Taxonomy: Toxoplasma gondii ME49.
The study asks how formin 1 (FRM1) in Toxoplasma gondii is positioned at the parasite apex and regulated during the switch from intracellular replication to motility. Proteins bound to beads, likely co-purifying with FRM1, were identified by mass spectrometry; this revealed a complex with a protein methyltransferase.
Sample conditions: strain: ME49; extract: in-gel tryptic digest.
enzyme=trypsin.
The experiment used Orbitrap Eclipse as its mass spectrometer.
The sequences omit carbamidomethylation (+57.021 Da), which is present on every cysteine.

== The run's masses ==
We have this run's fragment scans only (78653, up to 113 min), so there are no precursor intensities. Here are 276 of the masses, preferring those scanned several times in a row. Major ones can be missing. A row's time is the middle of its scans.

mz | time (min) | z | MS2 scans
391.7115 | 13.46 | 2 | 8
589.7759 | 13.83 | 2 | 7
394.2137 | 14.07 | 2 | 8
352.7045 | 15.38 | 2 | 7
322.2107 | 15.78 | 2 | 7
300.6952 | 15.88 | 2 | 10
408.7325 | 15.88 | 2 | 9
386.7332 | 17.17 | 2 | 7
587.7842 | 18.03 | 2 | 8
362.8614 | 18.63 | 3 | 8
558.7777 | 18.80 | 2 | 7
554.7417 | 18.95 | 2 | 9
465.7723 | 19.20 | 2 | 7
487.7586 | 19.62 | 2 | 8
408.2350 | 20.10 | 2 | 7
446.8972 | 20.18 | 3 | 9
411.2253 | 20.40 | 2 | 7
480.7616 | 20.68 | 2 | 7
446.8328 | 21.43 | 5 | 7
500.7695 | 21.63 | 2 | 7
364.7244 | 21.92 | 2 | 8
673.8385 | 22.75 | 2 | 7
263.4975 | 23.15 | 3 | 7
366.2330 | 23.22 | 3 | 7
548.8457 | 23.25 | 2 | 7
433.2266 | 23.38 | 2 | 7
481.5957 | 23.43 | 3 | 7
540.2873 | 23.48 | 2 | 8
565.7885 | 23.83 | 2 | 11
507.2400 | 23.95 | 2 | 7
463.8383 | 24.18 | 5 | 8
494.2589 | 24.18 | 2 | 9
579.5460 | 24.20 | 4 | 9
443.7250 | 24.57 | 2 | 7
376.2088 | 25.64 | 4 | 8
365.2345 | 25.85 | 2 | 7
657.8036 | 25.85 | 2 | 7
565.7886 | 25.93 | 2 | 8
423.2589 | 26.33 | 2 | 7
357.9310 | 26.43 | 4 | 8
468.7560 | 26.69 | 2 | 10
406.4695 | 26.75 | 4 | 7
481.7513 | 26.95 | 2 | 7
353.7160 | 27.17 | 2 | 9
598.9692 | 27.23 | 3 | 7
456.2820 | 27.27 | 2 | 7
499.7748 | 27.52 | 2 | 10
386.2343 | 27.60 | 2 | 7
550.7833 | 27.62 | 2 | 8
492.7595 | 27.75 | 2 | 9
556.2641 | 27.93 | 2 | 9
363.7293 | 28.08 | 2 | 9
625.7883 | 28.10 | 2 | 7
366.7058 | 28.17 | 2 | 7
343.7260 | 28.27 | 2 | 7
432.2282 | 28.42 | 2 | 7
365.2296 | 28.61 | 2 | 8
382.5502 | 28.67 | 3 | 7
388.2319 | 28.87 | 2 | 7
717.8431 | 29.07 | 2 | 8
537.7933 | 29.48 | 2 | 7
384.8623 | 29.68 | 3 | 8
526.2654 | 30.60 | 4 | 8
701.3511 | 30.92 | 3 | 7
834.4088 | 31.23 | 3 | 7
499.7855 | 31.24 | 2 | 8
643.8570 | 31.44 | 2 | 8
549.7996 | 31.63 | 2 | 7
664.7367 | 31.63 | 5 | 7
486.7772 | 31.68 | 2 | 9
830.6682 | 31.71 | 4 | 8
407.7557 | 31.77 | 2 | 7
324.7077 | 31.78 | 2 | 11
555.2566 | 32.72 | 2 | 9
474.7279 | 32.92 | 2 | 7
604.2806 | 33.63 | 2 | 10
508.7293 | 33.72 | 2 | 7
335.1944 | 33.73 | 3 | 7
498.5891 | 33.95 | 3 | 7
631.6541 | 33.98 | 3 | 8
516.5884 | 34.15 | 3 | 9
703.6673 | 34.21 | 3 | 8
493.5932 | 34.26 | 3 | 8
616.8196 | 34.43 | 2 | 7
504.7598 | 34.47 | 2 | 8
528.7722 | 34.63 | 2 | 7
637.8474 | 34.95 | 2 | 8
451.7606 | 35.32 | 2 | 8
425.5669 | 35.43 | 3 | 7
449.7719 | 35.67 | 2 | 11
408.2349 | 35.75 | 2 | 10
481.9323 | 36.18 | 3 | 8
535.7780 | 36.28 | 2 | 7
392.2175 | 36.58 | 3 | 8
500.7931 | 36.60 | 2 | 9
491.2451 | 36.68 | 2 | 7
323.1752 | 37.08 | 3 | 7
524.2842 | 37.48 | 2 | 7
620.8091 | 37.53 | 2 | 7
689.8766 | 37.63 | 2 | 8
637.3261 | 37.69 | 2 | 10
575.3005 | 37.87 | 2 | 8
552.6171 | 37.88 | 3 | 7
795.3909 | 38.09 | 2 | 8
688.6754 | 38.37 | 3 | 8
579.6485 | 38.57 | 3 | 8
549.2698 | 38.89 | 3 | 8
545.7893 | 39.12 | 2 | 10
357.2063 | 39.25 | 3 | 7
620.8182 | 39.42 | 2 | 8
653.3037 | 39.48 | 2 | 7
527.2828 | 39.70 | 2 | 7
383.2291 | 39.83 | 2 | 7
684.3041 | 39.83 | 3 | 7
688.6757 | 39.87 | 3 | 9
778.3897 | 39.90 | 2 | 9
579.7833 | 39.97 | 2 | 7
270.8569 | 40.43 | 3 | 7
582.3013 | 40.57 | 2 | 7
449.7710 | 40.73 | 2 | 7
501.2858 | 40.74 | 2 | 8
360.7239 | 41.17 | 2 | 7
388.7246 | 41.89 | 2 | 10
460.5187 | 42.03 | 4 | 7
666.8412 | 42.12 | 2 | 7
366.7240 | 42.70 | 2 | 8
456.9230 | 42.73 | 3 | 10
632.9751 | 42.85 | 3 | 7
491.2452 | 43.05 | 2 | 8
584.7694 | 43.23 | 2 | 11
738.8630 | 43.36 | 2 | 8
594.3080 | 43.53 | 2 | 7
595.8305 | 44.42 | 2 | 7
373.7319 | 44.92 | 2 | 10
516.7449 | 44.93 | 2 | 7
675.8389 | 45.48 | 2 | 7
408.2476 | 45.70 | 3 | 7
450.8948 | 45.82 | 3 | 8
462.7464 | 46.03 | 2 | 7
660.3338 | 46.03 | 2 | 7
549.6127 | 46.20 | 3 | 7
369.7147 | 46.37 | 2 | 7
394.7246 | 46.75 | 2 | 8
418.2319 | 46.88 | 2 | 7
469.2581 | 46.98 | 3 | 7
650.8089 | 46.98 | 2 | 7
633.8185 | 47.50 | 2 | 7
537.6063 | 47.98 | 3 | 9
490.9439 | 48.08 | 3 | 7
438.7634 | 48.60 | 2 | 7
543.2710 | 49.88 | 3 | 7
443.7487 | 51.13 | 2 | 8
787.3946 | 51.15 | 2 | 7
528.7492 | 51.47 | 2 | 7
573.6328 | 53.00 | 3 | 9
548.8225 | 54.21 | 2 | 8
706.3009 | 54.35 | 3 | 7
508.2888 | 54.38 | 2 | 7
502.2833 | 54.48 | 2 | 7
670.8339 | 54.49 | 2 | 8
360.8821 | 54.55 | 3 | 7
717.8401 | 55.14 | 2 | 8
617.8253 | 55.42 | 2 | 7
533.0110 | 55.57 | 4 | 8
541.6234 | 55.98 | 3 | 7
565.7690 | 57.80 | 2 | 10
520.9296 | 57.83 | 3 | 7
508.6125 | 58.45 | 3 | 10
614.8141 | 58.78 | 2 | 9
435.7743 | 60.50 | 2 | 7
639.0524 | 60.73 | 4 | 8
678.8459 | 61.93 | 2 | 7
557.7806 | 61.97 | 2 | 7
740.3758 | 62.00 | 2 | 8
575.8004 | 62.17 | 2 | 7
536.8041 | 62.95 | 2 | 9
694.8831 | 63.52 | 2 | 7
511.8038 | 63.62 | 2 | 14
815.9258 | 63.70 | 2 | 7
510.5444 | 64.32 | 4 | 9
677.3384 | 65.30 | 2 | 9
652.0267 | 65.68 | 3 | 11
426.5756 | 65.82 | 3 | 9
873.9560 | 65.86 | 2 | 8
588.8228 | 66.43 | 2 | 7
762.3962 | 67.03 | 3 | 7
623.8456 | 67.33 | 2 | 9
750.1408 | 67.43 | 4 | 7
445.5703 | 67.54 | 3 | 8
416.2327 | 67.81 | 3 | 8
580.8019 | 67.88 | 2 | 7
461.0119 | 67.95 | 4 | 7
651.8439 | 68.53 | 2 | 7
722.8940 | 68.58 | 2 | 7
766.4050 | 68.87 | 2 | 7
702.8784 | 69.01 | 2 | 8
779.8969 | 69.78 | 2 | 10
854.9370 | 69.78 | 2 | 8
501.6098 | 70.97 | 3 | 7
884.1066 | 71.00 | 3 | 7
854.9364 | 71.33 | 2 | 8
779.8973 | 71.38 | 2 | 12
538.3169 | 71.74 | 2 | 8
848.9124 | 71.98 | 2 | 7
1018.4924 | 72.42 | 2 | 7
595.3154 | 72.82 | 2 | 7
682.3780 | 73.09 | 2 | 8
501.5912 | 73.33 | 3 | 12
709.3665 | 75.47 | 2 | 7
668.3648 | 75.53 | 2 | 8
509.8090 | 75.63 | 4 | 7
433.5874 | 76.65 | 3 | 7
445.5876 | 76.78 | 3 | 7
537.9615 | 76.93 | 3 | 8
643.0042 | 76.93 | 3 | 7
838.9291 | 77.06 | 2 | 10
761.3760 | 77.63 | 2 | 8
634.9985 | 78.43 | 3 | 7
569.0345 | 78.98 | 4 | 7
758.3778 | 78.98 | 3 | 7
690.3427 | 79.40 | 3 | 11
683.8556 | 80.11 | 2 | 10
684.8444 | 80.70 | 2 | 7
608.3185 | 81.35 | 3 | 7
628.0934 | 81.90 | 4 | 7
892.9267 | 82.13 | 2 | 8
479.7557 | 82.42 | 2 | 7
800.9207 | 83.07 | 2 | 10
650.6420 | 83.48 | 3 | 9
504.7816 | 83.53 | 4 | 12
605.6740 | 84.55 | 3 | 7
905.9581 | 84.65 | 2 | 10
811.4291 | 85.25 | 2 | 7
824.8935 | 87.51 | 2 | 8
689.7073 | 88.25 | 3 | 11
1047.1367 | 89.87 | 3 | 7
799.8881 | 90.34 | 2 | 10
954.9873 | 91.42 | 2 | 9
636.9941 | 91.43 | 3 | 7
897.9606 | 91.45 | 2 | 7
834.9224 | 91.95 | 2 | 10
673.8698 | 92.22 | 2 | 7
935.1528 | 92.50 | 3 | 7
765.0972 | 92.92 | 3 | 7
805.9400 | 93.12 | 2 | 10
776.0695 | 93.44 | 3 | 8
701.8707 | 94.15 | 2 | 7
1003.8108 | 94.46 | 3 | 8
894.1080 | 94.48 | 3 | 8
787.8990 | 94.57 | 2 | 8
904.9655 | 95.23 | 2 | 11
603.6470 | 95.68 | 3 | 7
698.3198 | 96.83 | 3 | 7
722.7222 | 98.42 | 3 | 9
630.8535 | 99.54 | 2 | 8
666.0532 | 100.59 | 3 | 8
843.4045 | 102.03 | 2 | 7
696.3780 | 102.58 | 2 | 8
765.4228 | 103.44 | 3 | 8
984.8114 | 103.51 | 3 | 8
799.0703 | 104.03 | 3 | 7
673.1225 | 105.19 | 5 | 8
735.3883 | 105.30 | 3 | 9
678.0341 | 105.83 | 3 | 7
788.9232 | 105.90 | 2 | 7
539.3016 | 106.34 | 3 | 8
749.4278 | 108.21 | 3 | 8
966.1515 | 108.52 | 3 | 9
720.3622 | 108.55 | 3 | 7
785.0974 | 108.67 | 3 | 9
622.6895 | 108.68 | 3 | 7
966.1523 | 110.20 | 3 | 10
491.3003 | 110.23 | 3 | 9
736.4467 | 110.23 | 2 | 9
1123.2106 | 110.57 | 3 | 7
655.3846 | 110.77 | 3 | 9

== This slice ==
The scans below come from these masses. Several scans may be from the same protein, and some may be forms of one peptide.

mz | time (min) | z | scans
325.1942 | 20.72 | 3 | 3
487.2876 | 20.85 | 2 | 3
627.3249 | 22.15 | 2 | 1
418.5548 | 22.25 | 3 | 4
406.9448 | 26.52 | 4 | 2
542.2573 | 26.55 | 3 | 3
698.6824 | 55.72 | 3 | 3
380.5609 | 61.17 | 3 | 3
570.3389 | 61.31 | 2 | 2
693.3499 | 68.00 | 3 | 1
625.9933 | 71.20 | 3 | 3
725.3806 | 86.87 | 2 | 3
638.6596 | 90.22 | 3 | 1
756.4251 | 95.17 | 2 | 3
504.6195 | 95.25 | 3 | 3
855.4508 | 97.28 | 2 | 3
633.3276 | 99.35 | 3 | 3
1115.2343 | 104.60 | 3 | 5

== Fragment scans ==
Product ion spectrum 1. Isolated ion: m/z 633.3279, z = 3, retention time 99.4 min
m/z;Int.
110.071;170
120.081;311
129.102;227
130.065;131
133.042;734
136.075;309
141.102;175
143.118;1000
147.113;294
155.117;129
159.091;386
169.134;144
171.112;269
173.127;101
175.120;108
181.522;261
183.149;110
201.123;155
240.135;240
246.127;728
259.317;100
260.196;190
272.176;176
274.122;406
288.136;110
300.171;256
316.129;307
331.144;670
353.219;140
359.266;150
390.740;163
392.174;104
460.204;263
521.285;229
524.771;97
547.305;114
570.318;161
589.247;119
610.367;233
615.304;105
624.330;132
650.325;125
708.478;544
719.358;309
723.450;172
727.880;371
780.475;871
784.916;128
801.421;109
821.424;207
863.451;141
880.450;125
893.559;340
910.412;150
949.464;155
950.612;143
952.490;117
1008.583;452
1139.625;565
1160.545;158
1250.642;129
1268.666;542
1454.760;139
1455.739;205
Best match: GLCLWEMDLGLNHVIK 99%
Source protein: Splicing factor 3b, subunit 3, putative (TGME49_230960, A0A125YIG4)
Marked peaks: y1 +K 147.113, y2 +I 260.196, y3 +V 359.266, y5 +NH 610.367, y6 +L 723.450, y7 +G 780.475, y7++ 390.740, y8 +L 893.559, y9 +D 1008.583, y10 +M 1139.625, y10++ 570.318, y11 +E 1268.666, y12 +W 1454.760, y12++ 727.880, b2 +GL 171.112, b3 +C 331.144, y1-H2O 129.102, y11-H2O 1250.642, y12-NH3++ 719.358, a2 143.118, int(LC-CO) 246.127, int(LW-CO) 272.176, int(LC) 274.122, int(WE-CO) 288.136, int(LW) 300.171, int(WE) 316.129, int(CLW) 460.204, int(CLWE) 589.247, imm H 110.071, imm C(cam) 133.042, imm W 159.091

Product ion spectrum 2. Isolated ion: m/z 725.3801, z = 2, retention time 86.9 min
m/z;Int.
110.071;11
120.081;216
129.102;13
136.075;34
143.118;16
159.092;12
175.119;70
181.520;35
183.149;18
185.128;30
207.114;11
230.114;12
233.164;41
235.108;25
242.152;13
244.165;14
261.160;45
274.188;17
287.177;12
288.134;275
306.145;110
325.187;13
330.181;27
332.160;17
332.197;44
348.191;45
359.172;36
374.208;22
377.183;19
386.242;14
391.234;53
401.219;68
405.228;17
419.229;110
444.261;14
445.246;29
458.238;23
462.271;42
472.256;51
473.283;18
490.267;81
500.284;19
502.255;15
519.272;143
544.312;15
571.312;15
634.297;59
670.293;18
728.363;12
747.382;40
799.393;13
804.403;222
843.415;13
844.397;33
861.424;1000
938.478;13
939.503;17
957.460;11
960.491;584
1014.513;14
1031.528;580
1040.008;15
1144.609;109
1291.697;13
Best match: ASFLAVGGLDNMVR 99%
Source protein: Splicing factor 3b, subunit 3, putative (TGME49_230960, A0A125YIG4)
Marked peaks: y1 +R 175.119, y2 +V 274.188, y3 +M 405.228, y4 +N 519.272, y5 +D 634.297, y6 +L 747.382, y7 +G 804.403, y8 +G 861.424, y9 +V 960.491, y10 +A 1031.528, y11 +L 1144.609, b3 +ASF 306.145, b4 +L 419.229, b5 +A 490.267, y8-H2O 843.415, y8-NH3 844.397, y10-NH3 1014.513, b3-H2O 288.134, b4-H2O 401.219, b5-H2O 472.256, a4 391.234, a5 462.271, int(LA) 185.128, int(SF-CO) 207.114, int(FL-CO) 233.164, int(SF) 235.108, int(FL) 261.160, int(SFL-H2O) 330.181, int(FLA) 332.197, int(SFL) 348.191, imm F 120.081

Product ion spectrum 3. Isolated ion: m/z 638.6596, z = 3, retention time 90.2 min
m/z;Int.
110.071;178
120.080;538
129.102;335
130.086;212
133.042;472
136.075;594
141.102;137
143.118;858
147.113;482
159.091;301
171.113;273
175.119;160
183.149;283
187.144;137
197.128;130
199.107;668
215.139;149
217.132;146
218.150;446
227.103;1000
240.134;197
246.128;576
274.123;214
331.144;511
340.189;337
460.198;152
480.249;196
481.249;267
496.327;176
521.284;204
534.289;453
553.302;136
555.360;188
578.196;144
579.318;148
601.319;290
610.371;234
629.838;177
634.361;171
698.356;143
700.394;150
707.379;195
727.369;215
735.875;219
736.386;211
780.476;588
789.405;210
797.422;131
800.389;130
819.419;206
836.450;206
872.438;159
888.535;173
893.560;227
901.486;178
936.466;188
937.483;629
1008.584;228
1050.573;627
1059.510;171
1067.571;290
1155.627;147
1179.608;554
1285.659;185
Relative to scan 1, this peptide measures about 16.00 Da heavier. Shared peaks include scan 1's b2, b3, y1, y5, y7, y8 and y9. Shifted by that mass, divided by the ion's charge: scan 1's y10 to 1155.627, y12++ to 735.875.
Best match: GLCLWEM(ox)DLGLNHVIK 99%
Source protein: Splicing factor 3b, subunit 3, putative (TGME49_230960, A0A125YIG4)
Marked peaks: y1 +K 147.113, y4 +HVI 496.327, y5 +N 610.371, y7 +GL 780.476, y8 +L 893.560, y9 +D 1008.584, y10 +M(ox) 1155.627, y12++ +WE 735.875, y14++ +CL 872.438, b2 +GL 171.113, b3 +C 331.144, y1-H2O 129.102, y1-NH3 130.086, y12-NH3++ 727.369, a2 143.118, int(WEM(ox)D) 578.196, imm H 110.071, imm C(cam) 133.042, imm W 159.091

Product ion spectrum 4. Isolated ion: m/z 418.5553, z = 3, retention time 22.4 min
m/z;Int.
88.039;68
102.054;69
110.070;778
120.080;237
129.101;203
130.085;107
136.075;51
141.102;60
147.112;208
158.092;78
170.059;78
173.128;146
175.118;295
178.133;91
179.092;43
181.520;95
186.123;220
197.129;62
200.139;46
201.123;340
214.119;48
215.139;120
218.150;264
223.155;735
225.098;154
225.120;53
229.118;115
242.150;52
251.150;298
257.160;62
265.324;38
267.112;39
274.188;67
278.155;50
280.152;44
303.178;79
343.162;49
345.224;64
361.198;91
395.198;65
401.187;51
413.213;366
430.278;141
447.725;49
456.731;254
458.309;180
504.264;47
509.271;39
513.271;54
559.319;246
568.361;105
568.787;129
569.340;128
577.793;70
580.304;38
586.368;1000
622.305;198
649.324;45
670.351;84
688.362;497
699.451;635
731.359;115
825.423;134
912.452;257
Best match: VEISHEEGVVR 99%
Source protein: Splicing factor 3b, subunit 3, putative (TGME49_230960, A0A125YIG4)
Marked peaks: y1 +R 175.118, y2 +V 274.188, y4 +GV 430.278, y5 +E 559.319, y6 +E 688.362, y7 +H 825.423, y7++ 413.213, y8 +S 912.452, y8++ 456.731, y9++ +I 513.271, y10++ +E 577.793, b2 +VE 229.118, y1-NH3 158.092, y2-NH3 257.160, y6-H2O 670.351, y8-H2O++ 447.725, y9-H2O++ 504.264, y10-H2O++ 568.787, a2 201.123, imm E 102.054, imm H 110.070
Likely interfering peptide: HIQLAVR (2+, m/z 418.76): b2 251.150, y3 345.224, y4 458.309, y5 586.368, y6 699.451

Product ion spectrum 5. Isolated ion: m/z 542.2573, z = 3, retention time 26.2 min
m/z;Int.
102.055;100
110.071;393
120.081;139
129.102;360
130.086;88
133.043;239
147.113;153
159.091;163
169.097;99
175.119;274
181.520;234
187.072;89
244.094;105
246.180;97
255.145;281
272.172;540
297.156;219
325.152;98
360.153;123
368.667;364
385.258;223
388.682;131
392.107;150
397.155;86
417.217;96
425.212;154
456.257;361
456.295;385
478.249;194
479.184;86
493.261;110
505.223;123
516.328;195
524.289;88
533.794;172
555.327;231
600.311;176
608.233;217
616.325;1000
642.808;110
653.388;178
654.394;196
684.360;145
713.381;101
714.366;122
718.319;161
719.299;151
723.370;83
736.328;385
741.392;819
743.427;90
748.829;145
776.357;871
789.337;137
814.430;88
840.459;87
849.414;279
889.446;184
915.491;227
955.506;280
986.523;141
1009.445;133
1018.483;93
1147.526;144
Best match: KPDHEEICCAIPR 99%
Source protein: Splicing factor 3b, subunit 3, putative (TGME49_230960, A0A125YIG4)
Marked peaks: y1 +R 175.119, y2 +P 272.172, y3 +I 385.258, y4 +A 456.295, y5 +C 616.325, y6 +C 776.357, y6++ 388.682, y7 +I 889.446, y8 +E 1018.483, y9 +E 1147.526, y12++ +PDH 748.829, b6 736.328, b6++ 368.667, b7 +I 849.414, b7++ 425.212, b8 +C 1009.445, b8++ 505.223, y2-NH3 255.145, b6-H2O 718.319, b6-NH3 719.299, b6-NH3++ 360.153, int(CCA) 392.107, int(PDHEE) 608.233, imm E 102.055, imm H 110.071, imm C(cam) 133.043

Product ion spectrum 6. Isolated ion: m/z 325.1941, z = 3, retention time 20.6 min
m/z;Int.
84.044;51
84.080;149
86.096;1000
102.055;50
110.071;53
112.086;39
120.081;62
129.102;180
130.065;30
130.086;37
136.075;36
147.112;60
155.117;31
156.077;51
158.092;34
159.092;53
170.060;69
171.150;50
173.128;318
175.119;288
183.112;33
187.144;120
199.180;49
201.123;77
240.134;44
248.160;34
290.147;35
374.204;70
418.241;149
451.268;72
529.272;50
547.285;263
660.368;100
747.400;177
Best match: ILSLEKDR 99%
Source protein: Splicing factor 3b, subunit 3, putative (TGME49_230960, A0A125YIG4)
Marked peaks: y1 +R 175.119, y2 +D 290.147, y3 +K 418.241, y4 +E 547.285, y5 +L 660.368, y6 +S 747.400, y6++ 374.204, y1-NH3 158.092, y4-H2O 529.272, a2 199.180, int(LS-CO) 173.128, int(LS-H2O) 183.112, int(LS) 201.123, imm E-H2O 84.044, imm K-NH3 84.080, imm L/I 86.096, imm E 102.055, imm R-NH3 112.086

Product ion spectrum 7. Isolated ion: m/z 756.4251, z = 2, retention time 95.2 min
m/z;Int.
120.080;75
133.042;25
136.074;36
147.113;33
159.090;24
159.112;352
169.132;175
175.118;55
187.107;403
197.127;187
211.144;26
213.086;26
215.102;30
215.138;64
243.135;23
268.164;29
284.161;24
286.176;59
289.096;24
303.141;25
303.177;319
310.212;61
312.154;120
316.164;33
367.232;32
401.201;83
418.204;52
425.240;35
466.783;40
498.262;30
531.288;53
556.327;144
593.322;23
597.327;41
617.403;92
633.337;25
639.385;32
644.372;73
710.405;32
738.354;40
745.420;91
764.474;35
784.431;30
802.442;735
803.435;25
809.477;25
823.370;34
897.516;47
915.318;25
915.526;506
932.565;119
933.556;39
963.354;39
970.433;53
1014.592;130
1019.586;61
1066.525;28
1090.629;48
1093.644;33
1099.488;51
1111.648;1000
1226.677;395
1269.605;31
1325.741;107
Best match: SVVDPVLGTLLDQR 99%
Source protein: Splicing factor 3b, subunit 3, putative (TGME49_230960, A0A125YIG4)
Marked peaks: y1 +R 175.118, y2 +Q 303.177, y3 +D 418.204, y4 +L 531.288, y5 +L 644.372, y6 +T 745.420, y7 +G 802.442, y8 +L 915.526, y9 +V 1014.592, y10 +P 1111.648, y10++ 556.327, y11 +D 1226.677, y12 +V 1325.741, b2 +SV 187.107, b3 +V 286.176, b4 +D 401.201, b6 +PV 597.327, b7 +L 710.405, y7-H2O 784.431, y8-H2O 897.516, y10-H2O 1093.644, b3-H2O 268.164, a2 159.112, int(PV-CO) 169.132, int(PV) 197.127, int(DP) 213.086, int(VD) 215.102, int(TL) 215.138, int(PVL) 310.212, int(VDP) 312.154, int(PVLG) 367.232, int(DPVL) 425.240

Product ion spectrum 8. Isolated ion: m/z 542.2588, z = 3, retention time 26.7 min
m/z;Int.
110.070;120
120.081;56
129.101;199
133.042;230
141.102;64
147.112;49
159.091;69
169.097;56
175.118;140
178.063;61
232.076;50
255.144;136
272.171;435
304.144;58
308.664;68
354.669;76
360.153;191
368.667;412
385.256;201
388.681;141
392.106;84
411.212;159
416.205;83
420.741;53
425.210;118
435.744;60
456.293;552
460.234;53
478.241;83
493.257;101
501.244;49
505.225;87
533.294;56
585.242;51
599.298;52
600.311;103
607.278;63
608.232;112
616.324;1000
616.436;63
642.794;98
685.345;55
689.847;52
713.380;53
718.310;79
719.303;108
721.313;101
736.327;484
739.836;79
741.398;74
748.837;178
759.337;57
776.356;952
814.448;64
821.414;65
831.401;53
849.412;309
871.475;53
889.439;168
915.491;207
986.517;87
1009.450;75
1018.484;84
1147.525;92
Same precursor as scan 5 and at about the same time. Recurring here: that scan's y4, y5, y6, y6++, y7, y8, y9 and y12++.
Best match: KPDHEEICCAIPR 99%
Source protein: Splicing factor 3b, subunit 3, putative (TGME49_230960, A0A125YIG4)
Marked peaks: y1 +R 175.118, y2 +P 272.171, y3 +I 385.256, y4 +A 456.293, y5 +C 616.324, y5++ 308.664, y6 +C 776.356, y6++ 388.681, y7 +I 889.439, y8 +E 1018.484, y9 +E 1147.525, y10++ +H 642.794, y12++ +PD 748.837, b4 478.241, b5 +E 607.278, b5++ 304.144, b6 +E 736.327, b6++ 368.667, b7 +I 849.412, b7++ 425.210, b8 +C 1009.450, b8++ 505.225, b9++ +C 585.242, y2-NH3 255.144, y5-NH3 599.298, y12-H2O++ 739.836, b4-H2O 460.234, b6-H2O 718.310, b6-NH3 719.303, b6-NH3++ 360.153, b7-H2O 831.401, b7-H2O++ 416.205, a7 821.414, int(CA) 232.076, int(CCA) 392.106, int(PDHEE) 608.232, int(PDHEEI) 721.313, imm H 110.070, imm C(cam) 133.042

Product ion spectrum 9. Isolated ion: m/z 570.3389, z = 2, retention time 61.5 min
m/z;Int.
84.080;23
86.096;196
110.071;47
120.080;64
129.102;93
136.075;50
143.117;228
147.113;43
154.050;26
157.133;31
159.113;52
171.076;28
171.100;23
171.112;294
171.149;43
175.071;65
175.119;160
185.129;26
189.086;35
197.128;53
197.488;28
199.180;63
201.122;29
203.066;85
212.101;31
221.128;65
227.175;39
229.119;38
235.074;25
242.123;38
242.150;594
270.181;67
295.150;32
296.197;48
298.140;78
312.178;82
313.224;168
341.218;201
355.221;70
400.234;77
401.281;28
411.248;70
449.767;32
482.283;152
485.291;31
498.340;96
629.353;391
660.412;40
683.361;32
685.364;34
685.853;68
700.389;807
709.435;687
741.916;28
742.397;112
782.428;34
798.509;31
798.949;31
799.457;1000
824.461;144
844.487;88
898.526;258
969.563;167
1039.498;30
Best match: GLAVVAFAVHR 99%
Source protein: Splicing factor 3b, subunit 3, putative (TGME49_230960, A0A125YIG4)
Marked peaks: y1 +R 175.119, y2 +H 312.178, y3 +V 411.248, y4 +A 482.283, y5 +F 629.353, y6 +A 700.389, y7 +V 799.457, y7++ 400.234, y8 +V 898.526, y8++ 449.767, y9 +A 969.563, b2 +GL 171.112, b3 +A 242.150, b4 +V 341.218, y2-NH3 295.150, y6-NH3 683.361, y7-NH3 782.428, a2 143.117, a4 313.224, int(LA-CO) 157.133, int(LA) 185.129, int(AVV) 270.181, imm L/I 86.096, imm H 110.071, imm F 120.080

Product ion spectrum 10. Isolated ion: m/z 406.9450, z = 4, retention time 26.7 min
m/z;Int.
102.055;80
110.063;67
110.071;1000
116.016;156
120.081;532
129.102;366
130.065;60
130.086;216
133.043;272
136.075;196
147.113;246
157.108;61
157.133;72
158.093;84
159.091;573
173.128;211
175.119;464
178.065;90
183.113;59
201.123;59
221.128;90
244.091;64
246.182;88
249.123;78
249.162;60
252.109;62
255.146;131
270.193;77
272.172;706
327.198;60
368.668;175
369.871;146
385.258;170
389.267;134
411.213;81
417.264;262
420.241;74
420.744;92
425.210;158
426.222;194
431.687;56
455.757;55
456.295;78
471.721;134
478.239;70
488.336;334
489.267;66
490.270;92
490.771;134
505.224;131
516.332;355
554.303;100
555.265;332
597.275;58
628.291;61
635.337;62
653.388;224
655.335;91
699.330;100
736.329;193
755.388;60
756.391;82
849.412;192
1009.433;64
Same neutral mass as scan 5, in a different charge state. Recurring here: that scan's b7, b7++, b8, b8++, y1, y2, y3 and y4.
Best match: KPDHEEICCAIPR 99%
Source protein: Splicing factor 3b, subunit 3, putative (TGME49_230960, A0A125YIG4)
Marked peaks: y1 +R 175.119, y2 +P 272.172, y3 +I 385.258, y4 +A 456.295, b4 478.239, b6 +EE 736.329, b6++ 368.668, b7 +I 849.412, b7++ 425.210, b8 +C 1009.433, b8++ 505.224, y1-H2O 157.108, y1-NH3 158.093, y2-NH3 255.146, imm E 102.055, imm H 110.071, imm C(cam) 133.043
Likely interfering peptide: RLFVHWASHNEVK (4+, m/z 406.47): y1 147.113, y2 246.182, b2 270.193, b3 417.264, y4 489.267, b4 516.332, b5 653.388

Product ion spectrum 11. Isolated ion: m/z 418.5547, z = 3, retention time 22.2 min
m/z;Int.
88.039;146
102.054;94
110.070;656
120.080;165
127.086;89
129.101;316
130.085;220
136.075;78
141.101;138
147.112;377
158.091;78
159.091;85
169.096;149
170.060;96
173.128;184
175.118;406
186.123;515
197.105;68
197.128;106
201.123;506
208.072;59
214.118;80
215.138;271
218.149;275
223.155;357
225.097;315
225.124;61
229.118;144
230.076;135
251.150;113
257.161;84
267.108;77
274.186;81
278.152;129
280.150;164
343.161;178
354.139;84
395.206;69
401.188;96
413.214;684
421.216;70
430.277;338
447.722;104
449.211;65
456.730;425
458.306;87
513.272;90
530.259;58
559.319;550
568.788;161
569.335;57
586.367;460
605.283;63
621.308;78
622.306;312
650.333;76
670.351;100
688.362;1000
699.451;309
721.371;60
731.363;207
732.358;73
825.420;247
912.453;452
The same precursor as scan 4 and at about the same time. Shared peaks include scan 4's y4, y5, y6, y7, y7++, y8, y8++ and y9++.
Best match: VEISHEEGVVR 99%
Source protein: Splicing factor 3b, subunit 3, putative (TGME49_230960, A0A125YIG4)
Marked peaks: y1 +R 175.118, y2 +V 274.186, y4 +GV 430.277, y5 +E 559.319, y6 +E 688.362, y7 +H 825.420, y7++ 413.214, y8 +S 912.453, y8++ 456.730, y9++ +I 513.272, b2 +VE 229.118, y1-NH3 158.091, y2-NH3 257.161, y6-H2O 670.351, y8-H2O++ 447.722, y10-H2O++ 568.788, a2 201.123, int(SH-CO) 197.105, int(SH) 225.097, int(HE) 267.108, int(SHE) 354.139, imm E 102.054, imm H 110.070

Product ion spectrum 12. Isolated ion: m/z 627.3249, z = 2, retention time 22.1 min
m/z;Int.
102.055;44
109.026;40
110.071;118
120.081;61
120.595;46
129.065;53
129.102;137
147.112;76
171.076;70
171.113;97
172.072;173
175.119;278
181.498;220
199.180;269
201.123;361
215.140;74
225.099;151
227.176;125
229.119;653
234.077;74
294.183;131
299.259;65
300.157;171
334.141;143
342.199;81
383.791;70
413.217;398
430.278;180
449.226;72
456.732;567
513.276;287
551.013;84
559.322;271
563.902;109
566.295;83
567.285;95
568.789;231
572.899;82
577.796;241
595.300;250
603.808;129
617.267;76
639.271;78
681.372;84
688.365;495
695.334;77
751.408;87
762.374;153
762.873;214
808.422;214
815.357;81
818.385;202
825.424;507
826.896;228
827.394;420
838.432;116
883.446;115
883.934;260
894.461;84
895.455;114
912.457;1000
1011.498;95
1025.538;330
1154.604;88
Same neutral mass as scan 11, in a different charge state and at about the same time. Shared peaks include that scan's y4, y5, y6, y7, y7++, y8, y8++ and y9++.
Best match: VEISHEEGVVR 90%
Source protein: Splicing factor 3b, subunit 3, putative (TGME49_230960, A0A125YIG4)
Marked peaks: y1 +R 175.119, y4 +GVV 430.278, y5 +E 559.322, y6 +E 688.365, y7 +H 825.424, y7++ 413.217, y8 +S 912.457, y8++ 456.732, y9 +I 1025.538, y9++ 513.276, y10++ +E 577.796, b2 +VE 229.119, b5 +ISH 566.295, b6 +E 695.334, y10-H2O++ 568.789, a2 201.123, int(SH) 225.099, imm E 102.055, imm H 110.071

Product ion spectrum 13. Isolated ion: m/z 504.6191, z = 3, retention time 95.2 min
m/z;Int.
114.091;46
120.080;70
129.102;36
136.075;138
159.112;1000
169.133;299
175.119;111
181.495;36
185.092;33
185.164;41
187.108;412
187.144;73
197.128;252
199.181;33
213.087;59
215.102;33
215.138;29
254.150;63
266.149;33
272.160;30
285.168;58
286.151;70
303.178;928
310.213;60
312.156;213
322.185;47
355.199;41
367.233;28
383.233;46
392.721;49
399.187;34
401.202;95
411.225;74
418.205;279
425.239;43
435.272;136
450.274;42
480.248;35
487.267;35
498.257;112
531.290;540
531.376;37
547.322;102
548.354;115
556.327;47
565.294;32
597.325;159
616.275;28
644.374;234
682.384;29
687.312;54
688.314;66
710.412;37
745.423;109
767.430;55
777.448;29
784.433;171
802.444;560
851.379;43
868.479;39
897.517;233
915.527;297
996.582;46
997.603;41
The same neutral mass as scan 7, in a different charge state and at about the same time. Recurring here: that scan's y2, y3, y4, y5, y6, y7, y8 and y10++.
Best match: SVVDPVLGTLLDQR 99%
Source protein: Splicing factor 3b, subunit 3, putative (TGME49_230960, A0A125YIG4)
Marked peaks: y1 +R 175.119, y2 +Q 303.178, y3 +D 418.205, y4 +L 531.290, y4++ 266.149, y5 +L 644.374, y6 +T 745.423, y7 +G 802.444, y8 +L 915.527, y10++ +PV 556.327, b2 +SV 187.108, b4 +VD 401.202, b5 +P 498.257, b6 +V 597.325, b7 +L 710.412, b8 +G 767.430, b9 +T 868.479, y2-H2O 285.168, y2-NH3 286.151, y7-H2O 784.433, y7-H2O++ 392.721, y8-H2O 897.517, y9-H2O 996.582, y10-H2O++ 547.322, b5-H2O 480.248, a2 159.112, int(PV-CO) 169.133, int(DP-CO) 185.092, int(TL-CO) 187.144, int(PV) 197.128, int(DP) 213.087, int(VD) 215.102, int(TL) 215.138, int(LGT-H2O) 254.150, int(LGT) 272.160, int(PVL) 310.213, int(VDP) 312.156, int(PVLG) 367.233, int(VVDP) 411.225, int(DPVL) 425.239

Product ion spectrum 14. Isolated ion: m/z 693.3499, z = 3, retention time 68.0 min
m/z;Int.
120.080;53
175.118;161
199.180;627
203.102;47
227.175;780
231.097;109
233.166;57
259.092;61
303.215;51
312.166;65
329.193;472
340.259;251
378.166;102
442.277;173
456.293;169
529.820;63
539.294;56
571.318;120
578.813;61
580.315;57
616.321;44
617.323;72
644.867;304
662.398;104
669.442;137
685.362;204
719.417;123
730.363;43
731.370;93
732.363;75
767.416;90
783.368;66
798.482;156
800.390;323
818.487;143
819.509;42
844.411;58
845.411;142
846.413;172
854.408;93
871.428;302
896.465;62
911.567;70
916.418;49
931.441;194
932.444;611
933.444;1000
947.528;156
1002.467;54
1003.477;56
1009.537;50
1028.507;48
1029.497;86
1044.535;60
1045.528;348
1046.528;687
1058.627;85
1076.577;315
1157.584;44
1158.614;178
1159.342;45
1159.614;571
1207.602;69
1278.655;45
Best match: ILQHGLGVEEMADNELPGR 99%
Source protein: Splicing factor 3b, subunit 3, putative (TGME49_230960, A0A125YIG4)
Marked peaks: y1 +R 175.118, y3 +PG 329.193, y4 +L 442.277, y5 +E 571.318, y6 +N 685.362, y7 +D 800.390, y8 +A 871.428, y9 +M 1002.467, b2 +IL 227.175, b6 662.398, b7 +G 719.417, b8 +V 818.487, b9 +E 947.528, b10 +E 1076.577, b11 +M 1207.602, b12 +A 1278.655, y3-NH3 312.166, y7-NH3 783.368, y8-NH3 854.408, a2 199.180, y9 isotope 1003.477
Likely interfering peptide: LIIISNNCPALR (2+, m/z 692.39): b3 340.259, y4 456.293, y5 616.321, y6 730.363, y7 844.411, y8 931.441

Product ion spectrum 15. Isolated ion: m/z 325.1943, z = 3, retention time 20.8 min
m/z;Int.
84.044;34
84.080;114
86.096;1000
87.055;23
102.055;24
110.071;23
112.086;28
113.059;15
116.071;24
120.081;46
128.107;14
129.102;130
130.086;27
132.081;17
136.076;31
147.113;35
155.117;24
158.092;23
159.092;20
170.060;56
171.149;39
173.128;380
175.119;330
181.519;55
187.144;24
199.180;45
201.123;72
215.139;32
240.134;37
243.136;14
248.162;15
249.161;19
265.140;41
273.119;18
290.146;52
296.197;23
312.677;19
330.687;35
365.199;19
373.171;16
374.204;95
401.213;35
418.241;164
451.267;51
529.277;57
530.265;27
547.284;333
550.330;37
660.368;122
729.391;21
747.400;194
Same precursor as scan 6 and at about the same time. The peaks in common include scan 6's y1, y2, y3, y4, y5, y6 and y6++.
Best match: ILSLEKDR 99%
Source protein: Splicing factor 3b, subunit 3, putative (TGME49_230960, A0A125YIG4)
Marked peaks: y1 +R 175.119, y2 +D 290.146, y3 +K 418.241, y4 +E 547.284, y5 +L 660.368, y5++ 330.687, y6 +S 747.400, y6++ 374.204, y1-NH3 158.092, y2-NH3 273.119, y3-NH3 401.213, y4-H2O 529.277, y4-H2O++ 265.140, y6-H2O 729.391, y6-H2O++ 365.199, b3-H2O 296.197, a2 199.180, int(LS-CO) 173.128, int(LS) 201.123, int(LE-CO) 215.139, int(LE) 243.136, int(EKD) 373.171, imm E-H2O 84.044, imm K-NH3 84.080, imm L/I 86.096, imm E 102.055, imm R-NH3 112.086

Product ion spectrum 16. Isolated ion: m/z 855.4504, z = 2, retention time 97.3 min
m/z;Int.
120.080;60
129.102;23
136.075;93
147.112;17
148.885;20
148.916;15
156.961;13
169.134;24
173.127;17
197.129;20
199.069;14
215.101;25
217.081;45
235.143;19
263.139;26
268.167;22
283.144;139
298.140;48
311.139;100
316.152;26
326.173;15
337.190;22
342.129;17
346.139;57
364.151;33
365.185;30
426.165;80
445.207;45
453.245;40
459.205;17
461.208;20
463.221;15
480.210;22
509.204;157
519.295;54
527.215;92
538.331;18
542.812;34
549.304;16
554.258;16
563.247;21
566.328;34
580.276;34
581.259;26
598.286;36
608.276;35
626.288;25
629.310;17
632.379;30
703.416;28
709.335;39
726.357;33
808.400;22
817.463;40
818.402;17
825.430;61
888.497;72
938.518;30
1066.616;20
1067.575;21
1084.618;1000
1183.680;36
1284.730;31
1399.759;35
Best match: YFDTVPVANALCVLK 99%
Source protein: Splicing factor 3b, subunit 3, putative (TGME49_230960, A0A125YIG4)
Marked peaks: y1 +K 147.112, y4 +CVL 519.295, y5 +L 632.379, y6 +A 703.416, y7 +N 817.463, y8 +A 888.497, y10 +PV 1084.618, y10++ 542.812, y11 +V 1183.680, y12 +T 1284.730, y13 +D 1399.759, b2 +YF 311.139, b3 +D 426.165, b4 +T 527.215, y1-H2O 129.102, b4-H2O 509.204, b5-H2O 608.276, a2 283.144, int(VP-CO) 169.134, int(VP) 197.129, int(DT-H2O) 199.069, int(DT) 217.081, int(PVA) 268.167, int(DTV-H2O) 298.140, int(DTV) 316.152, int(FDT-H2O) 346.139, int(FDT) 364.151, int(PVANA) 453.245, int(NALC) 459.205, int(FDTV) 463.221, int(PVANAL) 566.328, imm F 120.080, imm Y 136.075

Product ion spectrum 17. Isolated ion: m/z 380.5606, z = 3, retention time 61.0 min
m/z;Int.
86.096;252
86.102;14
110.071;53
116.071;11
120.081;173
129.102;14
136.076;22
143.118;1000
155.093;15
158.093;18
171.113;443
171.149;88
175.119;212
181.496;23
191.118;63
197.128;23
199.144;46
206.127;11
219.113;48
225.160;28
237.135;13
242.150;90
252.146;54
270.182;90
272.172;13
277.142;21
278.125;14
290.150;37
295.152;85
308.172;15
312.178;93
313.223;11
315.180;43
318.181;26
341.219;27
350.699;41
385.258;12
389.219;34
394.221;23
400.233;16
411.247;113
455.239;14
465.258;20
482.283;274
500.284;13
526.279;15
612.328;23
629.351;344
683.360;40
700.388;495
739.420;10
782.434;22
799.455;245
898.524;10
The same neutral mass as scan 9, in a different charge state and at about the same time. Shared peaks include scan 9's y2, y3, y4, y5, y6, y7, y7++ and y8.
Best match: GLAVVAFAVHR 99%
Source protein: Splicing factor 3b, subunit 3, putative (TGME49_230960, A0A125YIG4)
Marked peaks: y1 +R 175.119, y2 +H 312.178, y3 +V 411.247, y3++ 206.127, y4 +A 482.283, y5 +F 629.351, y5++ 315.180, y6 +A 700.388, y6++ 350.699, y7 +V 799.455, y7++ 400.233, y8 +V 898.524, b2 +GL 171.113, b3 +A 242.150, b4 +V 341.219, y1-NH3 158.093, y2-NH3 295.152, y3-NH3 394.221, y4-NH3 465.258, y5-NH3 612.328, y6-NH3 683.360, y7-NH3 782.434, a2 143.118, a4 313.223, int(VV-CO) 171.149, int(AF-CO) 191.118, int(VV) 199.144, int(AF) 219.113, int(VH) 237.135, int(AVV) 270.182, int(AFA) 290.150, int(AVH) 308.172, int(VAF) 318.181, int(VAFA) 389.219, int(FAVH) 455.239, imm L/I 86.096, imm H 110.071, imm F 120.081

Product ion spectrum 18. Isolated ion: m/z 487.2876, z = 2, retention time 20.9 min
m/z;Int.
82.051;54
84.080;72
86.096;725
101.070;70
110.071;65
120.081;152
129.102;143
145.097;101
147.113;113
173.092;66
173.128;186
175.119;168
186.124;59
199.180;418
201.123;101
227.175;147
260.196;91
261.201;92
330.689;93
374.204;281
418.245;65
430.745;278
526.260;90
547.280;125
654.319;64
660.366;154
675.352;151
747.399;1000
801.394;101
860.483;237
Same neutral mass as scan 6, in a different charge state and at about the same time. The peaks in common include scan 6's y1, y3, y4, y5, y6 and y6++.
Best match: ILSLEKDR 99%
Source protein: Splicing factor 3b, subunit 3, putative (TGME49_230960, A0A125YIG4)
Marked peaks: y1 +R 175.119, y3 +KD 418.245, y4 +E 547.280, y5 +L 660.366, y5++ 330.689, y6 +S 747.399, y6++ 374.204, y7 +L 860.483, y7++ 430.745, b2 +IL 227.175, a2 199.180, int(LS-CO) 173.128, int(LS) 201.123, imm K-NH3 84.080, imm L/I 86.096

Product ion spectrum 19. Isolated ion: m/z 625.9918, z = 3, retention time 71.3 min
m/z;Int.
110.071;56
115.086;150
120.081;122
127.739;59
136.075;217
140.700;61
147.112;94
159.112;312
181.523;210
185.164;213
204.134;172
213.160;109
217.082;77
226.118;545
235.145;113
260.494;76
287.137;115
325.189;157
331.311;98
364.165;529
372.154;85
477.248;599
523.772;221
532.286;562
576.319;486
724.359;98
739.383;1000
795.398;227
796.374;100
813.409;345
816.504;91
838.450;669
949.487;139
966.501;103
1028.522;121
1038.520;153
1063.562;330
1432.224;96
Best match: VLDAQGTGAPQVYVLCGK 99%
Source protein: Splicing factor 3b, subunit 3, putative (TGME49_230960, A0A125YIG4)
Marked peaks: y1 +K 147.112, y2 +G 204.134, y3 +C 364.165, y4 +L 477.248, y5 +V 576.319, y6 +Y 739.383, y7 +V 838.450, y8 +Q 966.501, y9 +P 1063.562, y9++ 532.286, b2 +VL 213.160, b9 813.409, b11 +PQ 1038.520, y8-NH3 949.487, y9-NH3++ 523.772, b8-H2O 724.359, b9-H2O 795.398, b9-NH3 796.374, a2 185.164, int(PQ) 226.118, int(QGT) 287.137, int(PQV) 325.189, int(DAQG) 372.154, imm Y 136.075

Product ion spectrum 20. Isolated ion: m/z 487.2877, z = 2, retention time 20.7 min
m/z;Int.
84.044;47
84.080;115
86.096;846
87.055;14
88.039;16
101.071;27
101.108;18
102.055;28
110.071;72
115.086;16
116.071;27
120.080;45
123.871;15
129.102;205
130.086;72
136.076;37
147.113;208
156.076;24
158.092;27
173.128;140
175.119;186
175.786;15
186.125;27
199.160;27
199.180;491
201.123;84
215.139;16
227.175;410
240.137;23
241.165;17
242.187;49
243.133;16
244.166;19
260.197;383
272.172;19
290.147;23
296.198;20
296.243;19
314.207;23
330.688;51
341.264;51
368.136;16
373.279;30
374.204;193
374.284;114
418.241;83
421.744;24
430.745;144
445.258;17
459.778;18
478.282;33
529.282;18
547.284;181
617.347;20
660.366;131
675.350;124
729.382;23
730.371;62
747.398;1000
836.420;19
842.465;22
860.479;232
Same precursor as scan 18 and at about the same time. The peaks in common include that scan's y3, y4, y5, y5++, y6, y6++, y7 and y7++.
Best match: ILSLEKDR 99%
Source protein: Splicing factor 3b, subunit 3, putative (TGME49_230960, A0A125YIG4)
Marked peaks: y1 +R 175.119, y2 +D 290.147, y3 +K 418.241, y4 +E 547.284, y5 +L 660.366, y5++ 330.688, y6 +S 747.398, y6++ 374.204, y7 +L 860.479, y7++ 430.745, b2 +IL 227.175, b3 +S 314.207, y1-NH3 158.092, y6-H2O 729.382, y6-NH3 730.371, y7-H2O 842.465, y7-H2O++ 421.744, b3-H2O 296.198, a2 199.180, precursor-H2O++ 478.282, int(LS-CO) 173.128, int(LS) 201.123, int(LE-CO) 215.139, int(LE) 243.133, imm E-H2O 84.044, imm K-NH3 84.080, imm L/I 86.096, imm D 88.039, imm K 101.108, imm E 102.055

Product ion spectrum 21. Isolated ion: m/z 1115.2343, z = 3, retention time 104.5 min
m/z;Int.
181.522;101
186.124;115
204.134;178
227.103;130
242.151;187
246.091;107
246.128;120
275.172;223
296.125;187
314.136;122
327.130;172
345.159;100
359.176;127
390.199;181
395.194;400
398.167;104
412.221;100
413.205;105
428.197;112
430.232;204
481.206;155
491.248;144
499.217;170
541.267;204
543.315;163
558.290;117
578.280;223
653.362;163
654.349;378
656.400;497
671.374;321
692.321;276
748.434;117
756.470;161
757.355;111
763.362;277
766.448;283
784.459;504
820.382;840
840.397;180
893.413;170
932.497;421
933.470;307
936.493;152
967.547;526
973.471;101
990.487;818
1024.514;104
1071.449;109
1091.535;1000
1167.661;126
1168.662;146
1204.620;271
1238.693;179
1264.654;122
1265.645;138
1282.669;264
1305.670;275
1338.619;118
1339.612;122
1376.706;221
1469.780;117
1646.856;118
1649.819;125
Best match: QLSTQLLPNDATPESVCLATLTGLGANSTDAGK 99%
Source protein: Splicing factor 3b, subunit 3, putative (TGME49_230960, A0A125YIG4)
Marked peaks: y2 +GK 204.134, y3 +A 275.172, y4 +D 390.199, y5 +T 491.248, y5++ 246.128, y6 +S 578.280, y7 +N 692.321, y8 +A 763.362, y9 +G 820.382, y10 +L 933.470, y11 +G 990.487, y12 +T 1091.535, y13 +L 1204.620, y14 +T 1305.670, y15 +A 1376.706, y17 +CL 1649.819, b2 +QL 242.151, b4 +ST 430.232, b5 +Q 558.290, b6 +L 671.374, b7 +L 784.459, b12 1282.669, y2-H2O 186.124, b4-H2O 412.221, b4-NH3 413.205, b5-NH3 541.267, b6-H2O 653.362, b6-NH3 654.349, b7-H2O 766.448, b12-H2O 1264.654, b12-NH3 1265.645, int(PE) 227.103, int(PES-H2O) 296.125, int(PES) 314.136, int(PND) 327.130, int(CLA) 345.159, int(PNDA) 398.167, int(PNDAT) 499.217

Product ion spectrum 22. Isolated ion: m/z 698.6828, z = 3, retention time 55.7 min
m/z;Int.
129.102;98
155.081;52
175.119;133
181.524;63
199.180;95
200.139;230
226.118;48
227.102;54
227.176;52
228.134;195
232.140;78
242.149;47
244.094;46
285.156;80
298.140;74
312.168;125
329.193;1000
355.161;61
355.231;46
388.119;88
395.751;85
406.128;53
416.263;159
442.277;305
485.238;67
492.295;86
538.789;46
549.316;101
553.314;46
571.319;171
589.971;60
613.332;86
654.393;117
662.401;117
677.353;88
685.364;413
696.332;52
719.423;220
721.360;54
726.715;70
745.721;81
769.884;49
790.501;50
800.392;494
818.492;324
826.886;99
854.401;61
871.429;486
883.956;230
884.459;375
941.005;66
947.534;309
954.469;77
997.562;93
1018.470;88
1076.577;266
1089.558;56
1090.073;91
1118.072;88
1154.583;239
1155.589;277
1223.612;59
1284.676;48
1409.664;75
Compared with scan 14, the neutral mass is about 16.00 Da heavier. The peaks in common include that scan's b10, y1, y3, y4, y5, y6, y7 and y8. Shifted by that mass: that scan's b11 to 1223.612, y9 to 1018.470.
Best match: ILQHGLGVEEM(ox)ADNELPGR 99%
Source protein: Splicing factor 3b, subunit 3, putative (TGME49_230960, A0A125YIG4)
Marked peaks: y1 +R 175.119, y2 +G 232.140, y3 +P 329.193, y4 +L 442.277, y5 +E 571.319, y6 +N 685.364, y7 +D 800.392, y8 +A 871.429, y9 +M(ox) 1018.470, b2 +IL 227.176, b3 +Q 355.231, b4 +H 492.295, b5 +G 549.316, b6 +L 662.401, b7 +G 719.423, b8 +V 818.492, b9 +E 947.534, b10 +E 1076.577, b10++ 538.789, b11 +M(ox) 1223.612, b13 +AD 1409.664, b15++ +NE 826.886, y3-NH3 312.168, y5-H2O 553.314, y8-NH3 854.401, y9-CH4SO 954.469, b13-H2O++ 696.332, a2 199.180, a8 790.501, precursor-CH4SO+++ 677.353, int(PG) 155.081, int(GLG) 228.134, int(LQ) 242.149, int(NE) 244.094, int(EEM(ox)-H2O) 388.119, int(EEM(ox)) 406.128

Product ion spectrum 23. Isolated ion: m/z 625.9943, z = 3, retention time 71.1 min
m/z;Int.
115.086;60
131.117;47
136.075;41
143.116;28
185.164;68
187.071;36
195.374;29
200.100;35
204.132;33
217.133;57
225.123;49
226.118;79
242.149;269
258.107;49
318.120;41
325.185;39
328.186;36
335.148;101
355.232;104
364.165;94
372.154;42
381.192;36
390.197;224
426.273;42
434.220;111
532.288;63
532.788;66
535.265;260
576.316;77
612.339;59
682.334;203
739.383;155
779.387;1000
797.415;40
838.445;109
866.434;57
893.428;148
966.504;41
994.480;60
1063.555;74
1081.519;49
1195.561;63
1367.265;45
Same precursor as scan 19 and at about the same time. Recurring here: that scan's y2, y3, y5, y6, y7, y8, y9 and y9++.
Best match: VLDAQGTGAPQVYVLCGK 90%
Source protein: Splicing factor 3b, subunit 3, putative (TGME49_230960, A0A125YIG4)
Marked peaks: y2 +GK 204.132, y3 +C 364.165, y5 +VL 576.316, y6 +Y 739.383, y7 +V 838.445, y8 +Q 966.504, y9 +P 1063.555, y9++ 532.288, b3 +VLD 328.186, b10-NH3 893.428, a2 185.164, int(GAP) 226.118, int(PQV) 325.185, int(DAQG) 372.154, imm Y 136.075, y9++ isotope 532.788
Likely interfering peptide: IQLAGEAGGSTNPFTVCR (3+, m/z 626.64): b2 242.149, y2 335.148, b3 355.232, b4 426.273, y3 434.220, y4 535.265, y5 682.334, y6 779.387, b9 797.415, y8 994.480

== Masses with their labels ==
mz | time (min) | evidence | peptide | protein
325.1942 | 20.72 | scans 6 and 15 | ILSLEKDR | Splicing factor 3b, subunit 3, putative (A0A125YIG4)
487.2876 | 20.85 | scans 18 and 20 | ILSLEKDR | Splicing factor 3b, subunit 3, putative (A0A125YIG4)
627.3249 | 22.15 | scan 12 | VEISHEEGVVR | Splicing factor 3b, subunit 3, putative (A0A125YIG4)
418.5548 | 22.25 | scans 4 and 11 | VEISHEEGVVR | Splicing factor 3b, subunit 3, putative (A0A125YIG4)
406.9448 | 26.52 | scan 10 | KPDHEEICCAIPR | Splicing factor 3b, subunit 3, putative (A0A125YIG4)
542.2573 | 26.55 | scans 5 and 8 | KPDHEEICCAIPR | Splicing factor 3b, subunit 3, putative (A0A125YIG4)
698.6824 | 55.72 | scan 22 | ILQHGLGVEEM(ox)ADNELPGR | Splicing factor 3b, subunit 3, putative (A0A125YIG4)
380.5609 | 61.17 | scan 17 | GLAVVAFAVHR | Splicing factor 3b, subunit 3, putative (A0A125YIG4)
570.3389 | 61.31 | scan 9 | GLAVVAFAVHR | Splicing factor 3b, subunit 3, putative (A0A125YIG4)
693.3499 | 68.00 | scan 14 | ILQHGLGVEEMADNELPGR | Splicing factor 3b, subunit 3, putative (A0A125YIG4)
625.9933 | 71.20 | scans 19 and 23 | VLDAQGTGAPQVYVLCGK | Splicing factor 3b, subunit 3, putative (A0A125YIG4)
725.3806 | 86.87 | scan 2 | ASFLAVGGLDNMVR | Splicing factor 3b, subunit 3, putative (A0A125YIG4)
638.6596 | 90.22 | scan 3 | GLCLWEM(ox)DLGLNHVIK | Splicing factor 3b, subunit 3, putative (A0A125YIG4)
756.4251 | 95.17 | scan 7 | SVVDPVLGTLLDQR | Splicing factor 3b, subunit 3, putative (A0A125YIG4)
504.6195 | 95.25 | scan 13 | SVVDPVLGTLLDQR | Splicing factor 3b, subunit 3, putative (A0A125YIG4)
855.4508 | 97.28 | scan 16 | YFDTVPVANALCVLK | Splicing factor 3b, subunit 3, putative (A0A125YIG4)
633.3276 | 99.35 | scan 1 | GLCLWEMDLGLNHVIK | Splicing factor 3b, subunit 3, putative (A0A125YIG4)
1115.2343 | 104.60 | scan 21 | QLSTQLLPNDATPESVCLATLTGLGANSTDAGK | Splicing factor 3b, subunit 3, putative (A0A125YIG4)

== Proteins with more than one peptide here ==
- Scans 1, 2, 3, 4, 5, 6, 7, 8, 9, 10, 11, 12, 13, 14, 15, 16, 17, 18, 19, 20, 21, 22 and 23: 11 peptides of Splicing factor 3b, subunit 3, putative (TGME49_230960, A0A125YIG4). These scans cover residues 206-221, 261-273, 282-292, 311-321, 327-341, 410-427, 435-453, 599-620, 624-656 and 677-690 of its 1233 residues.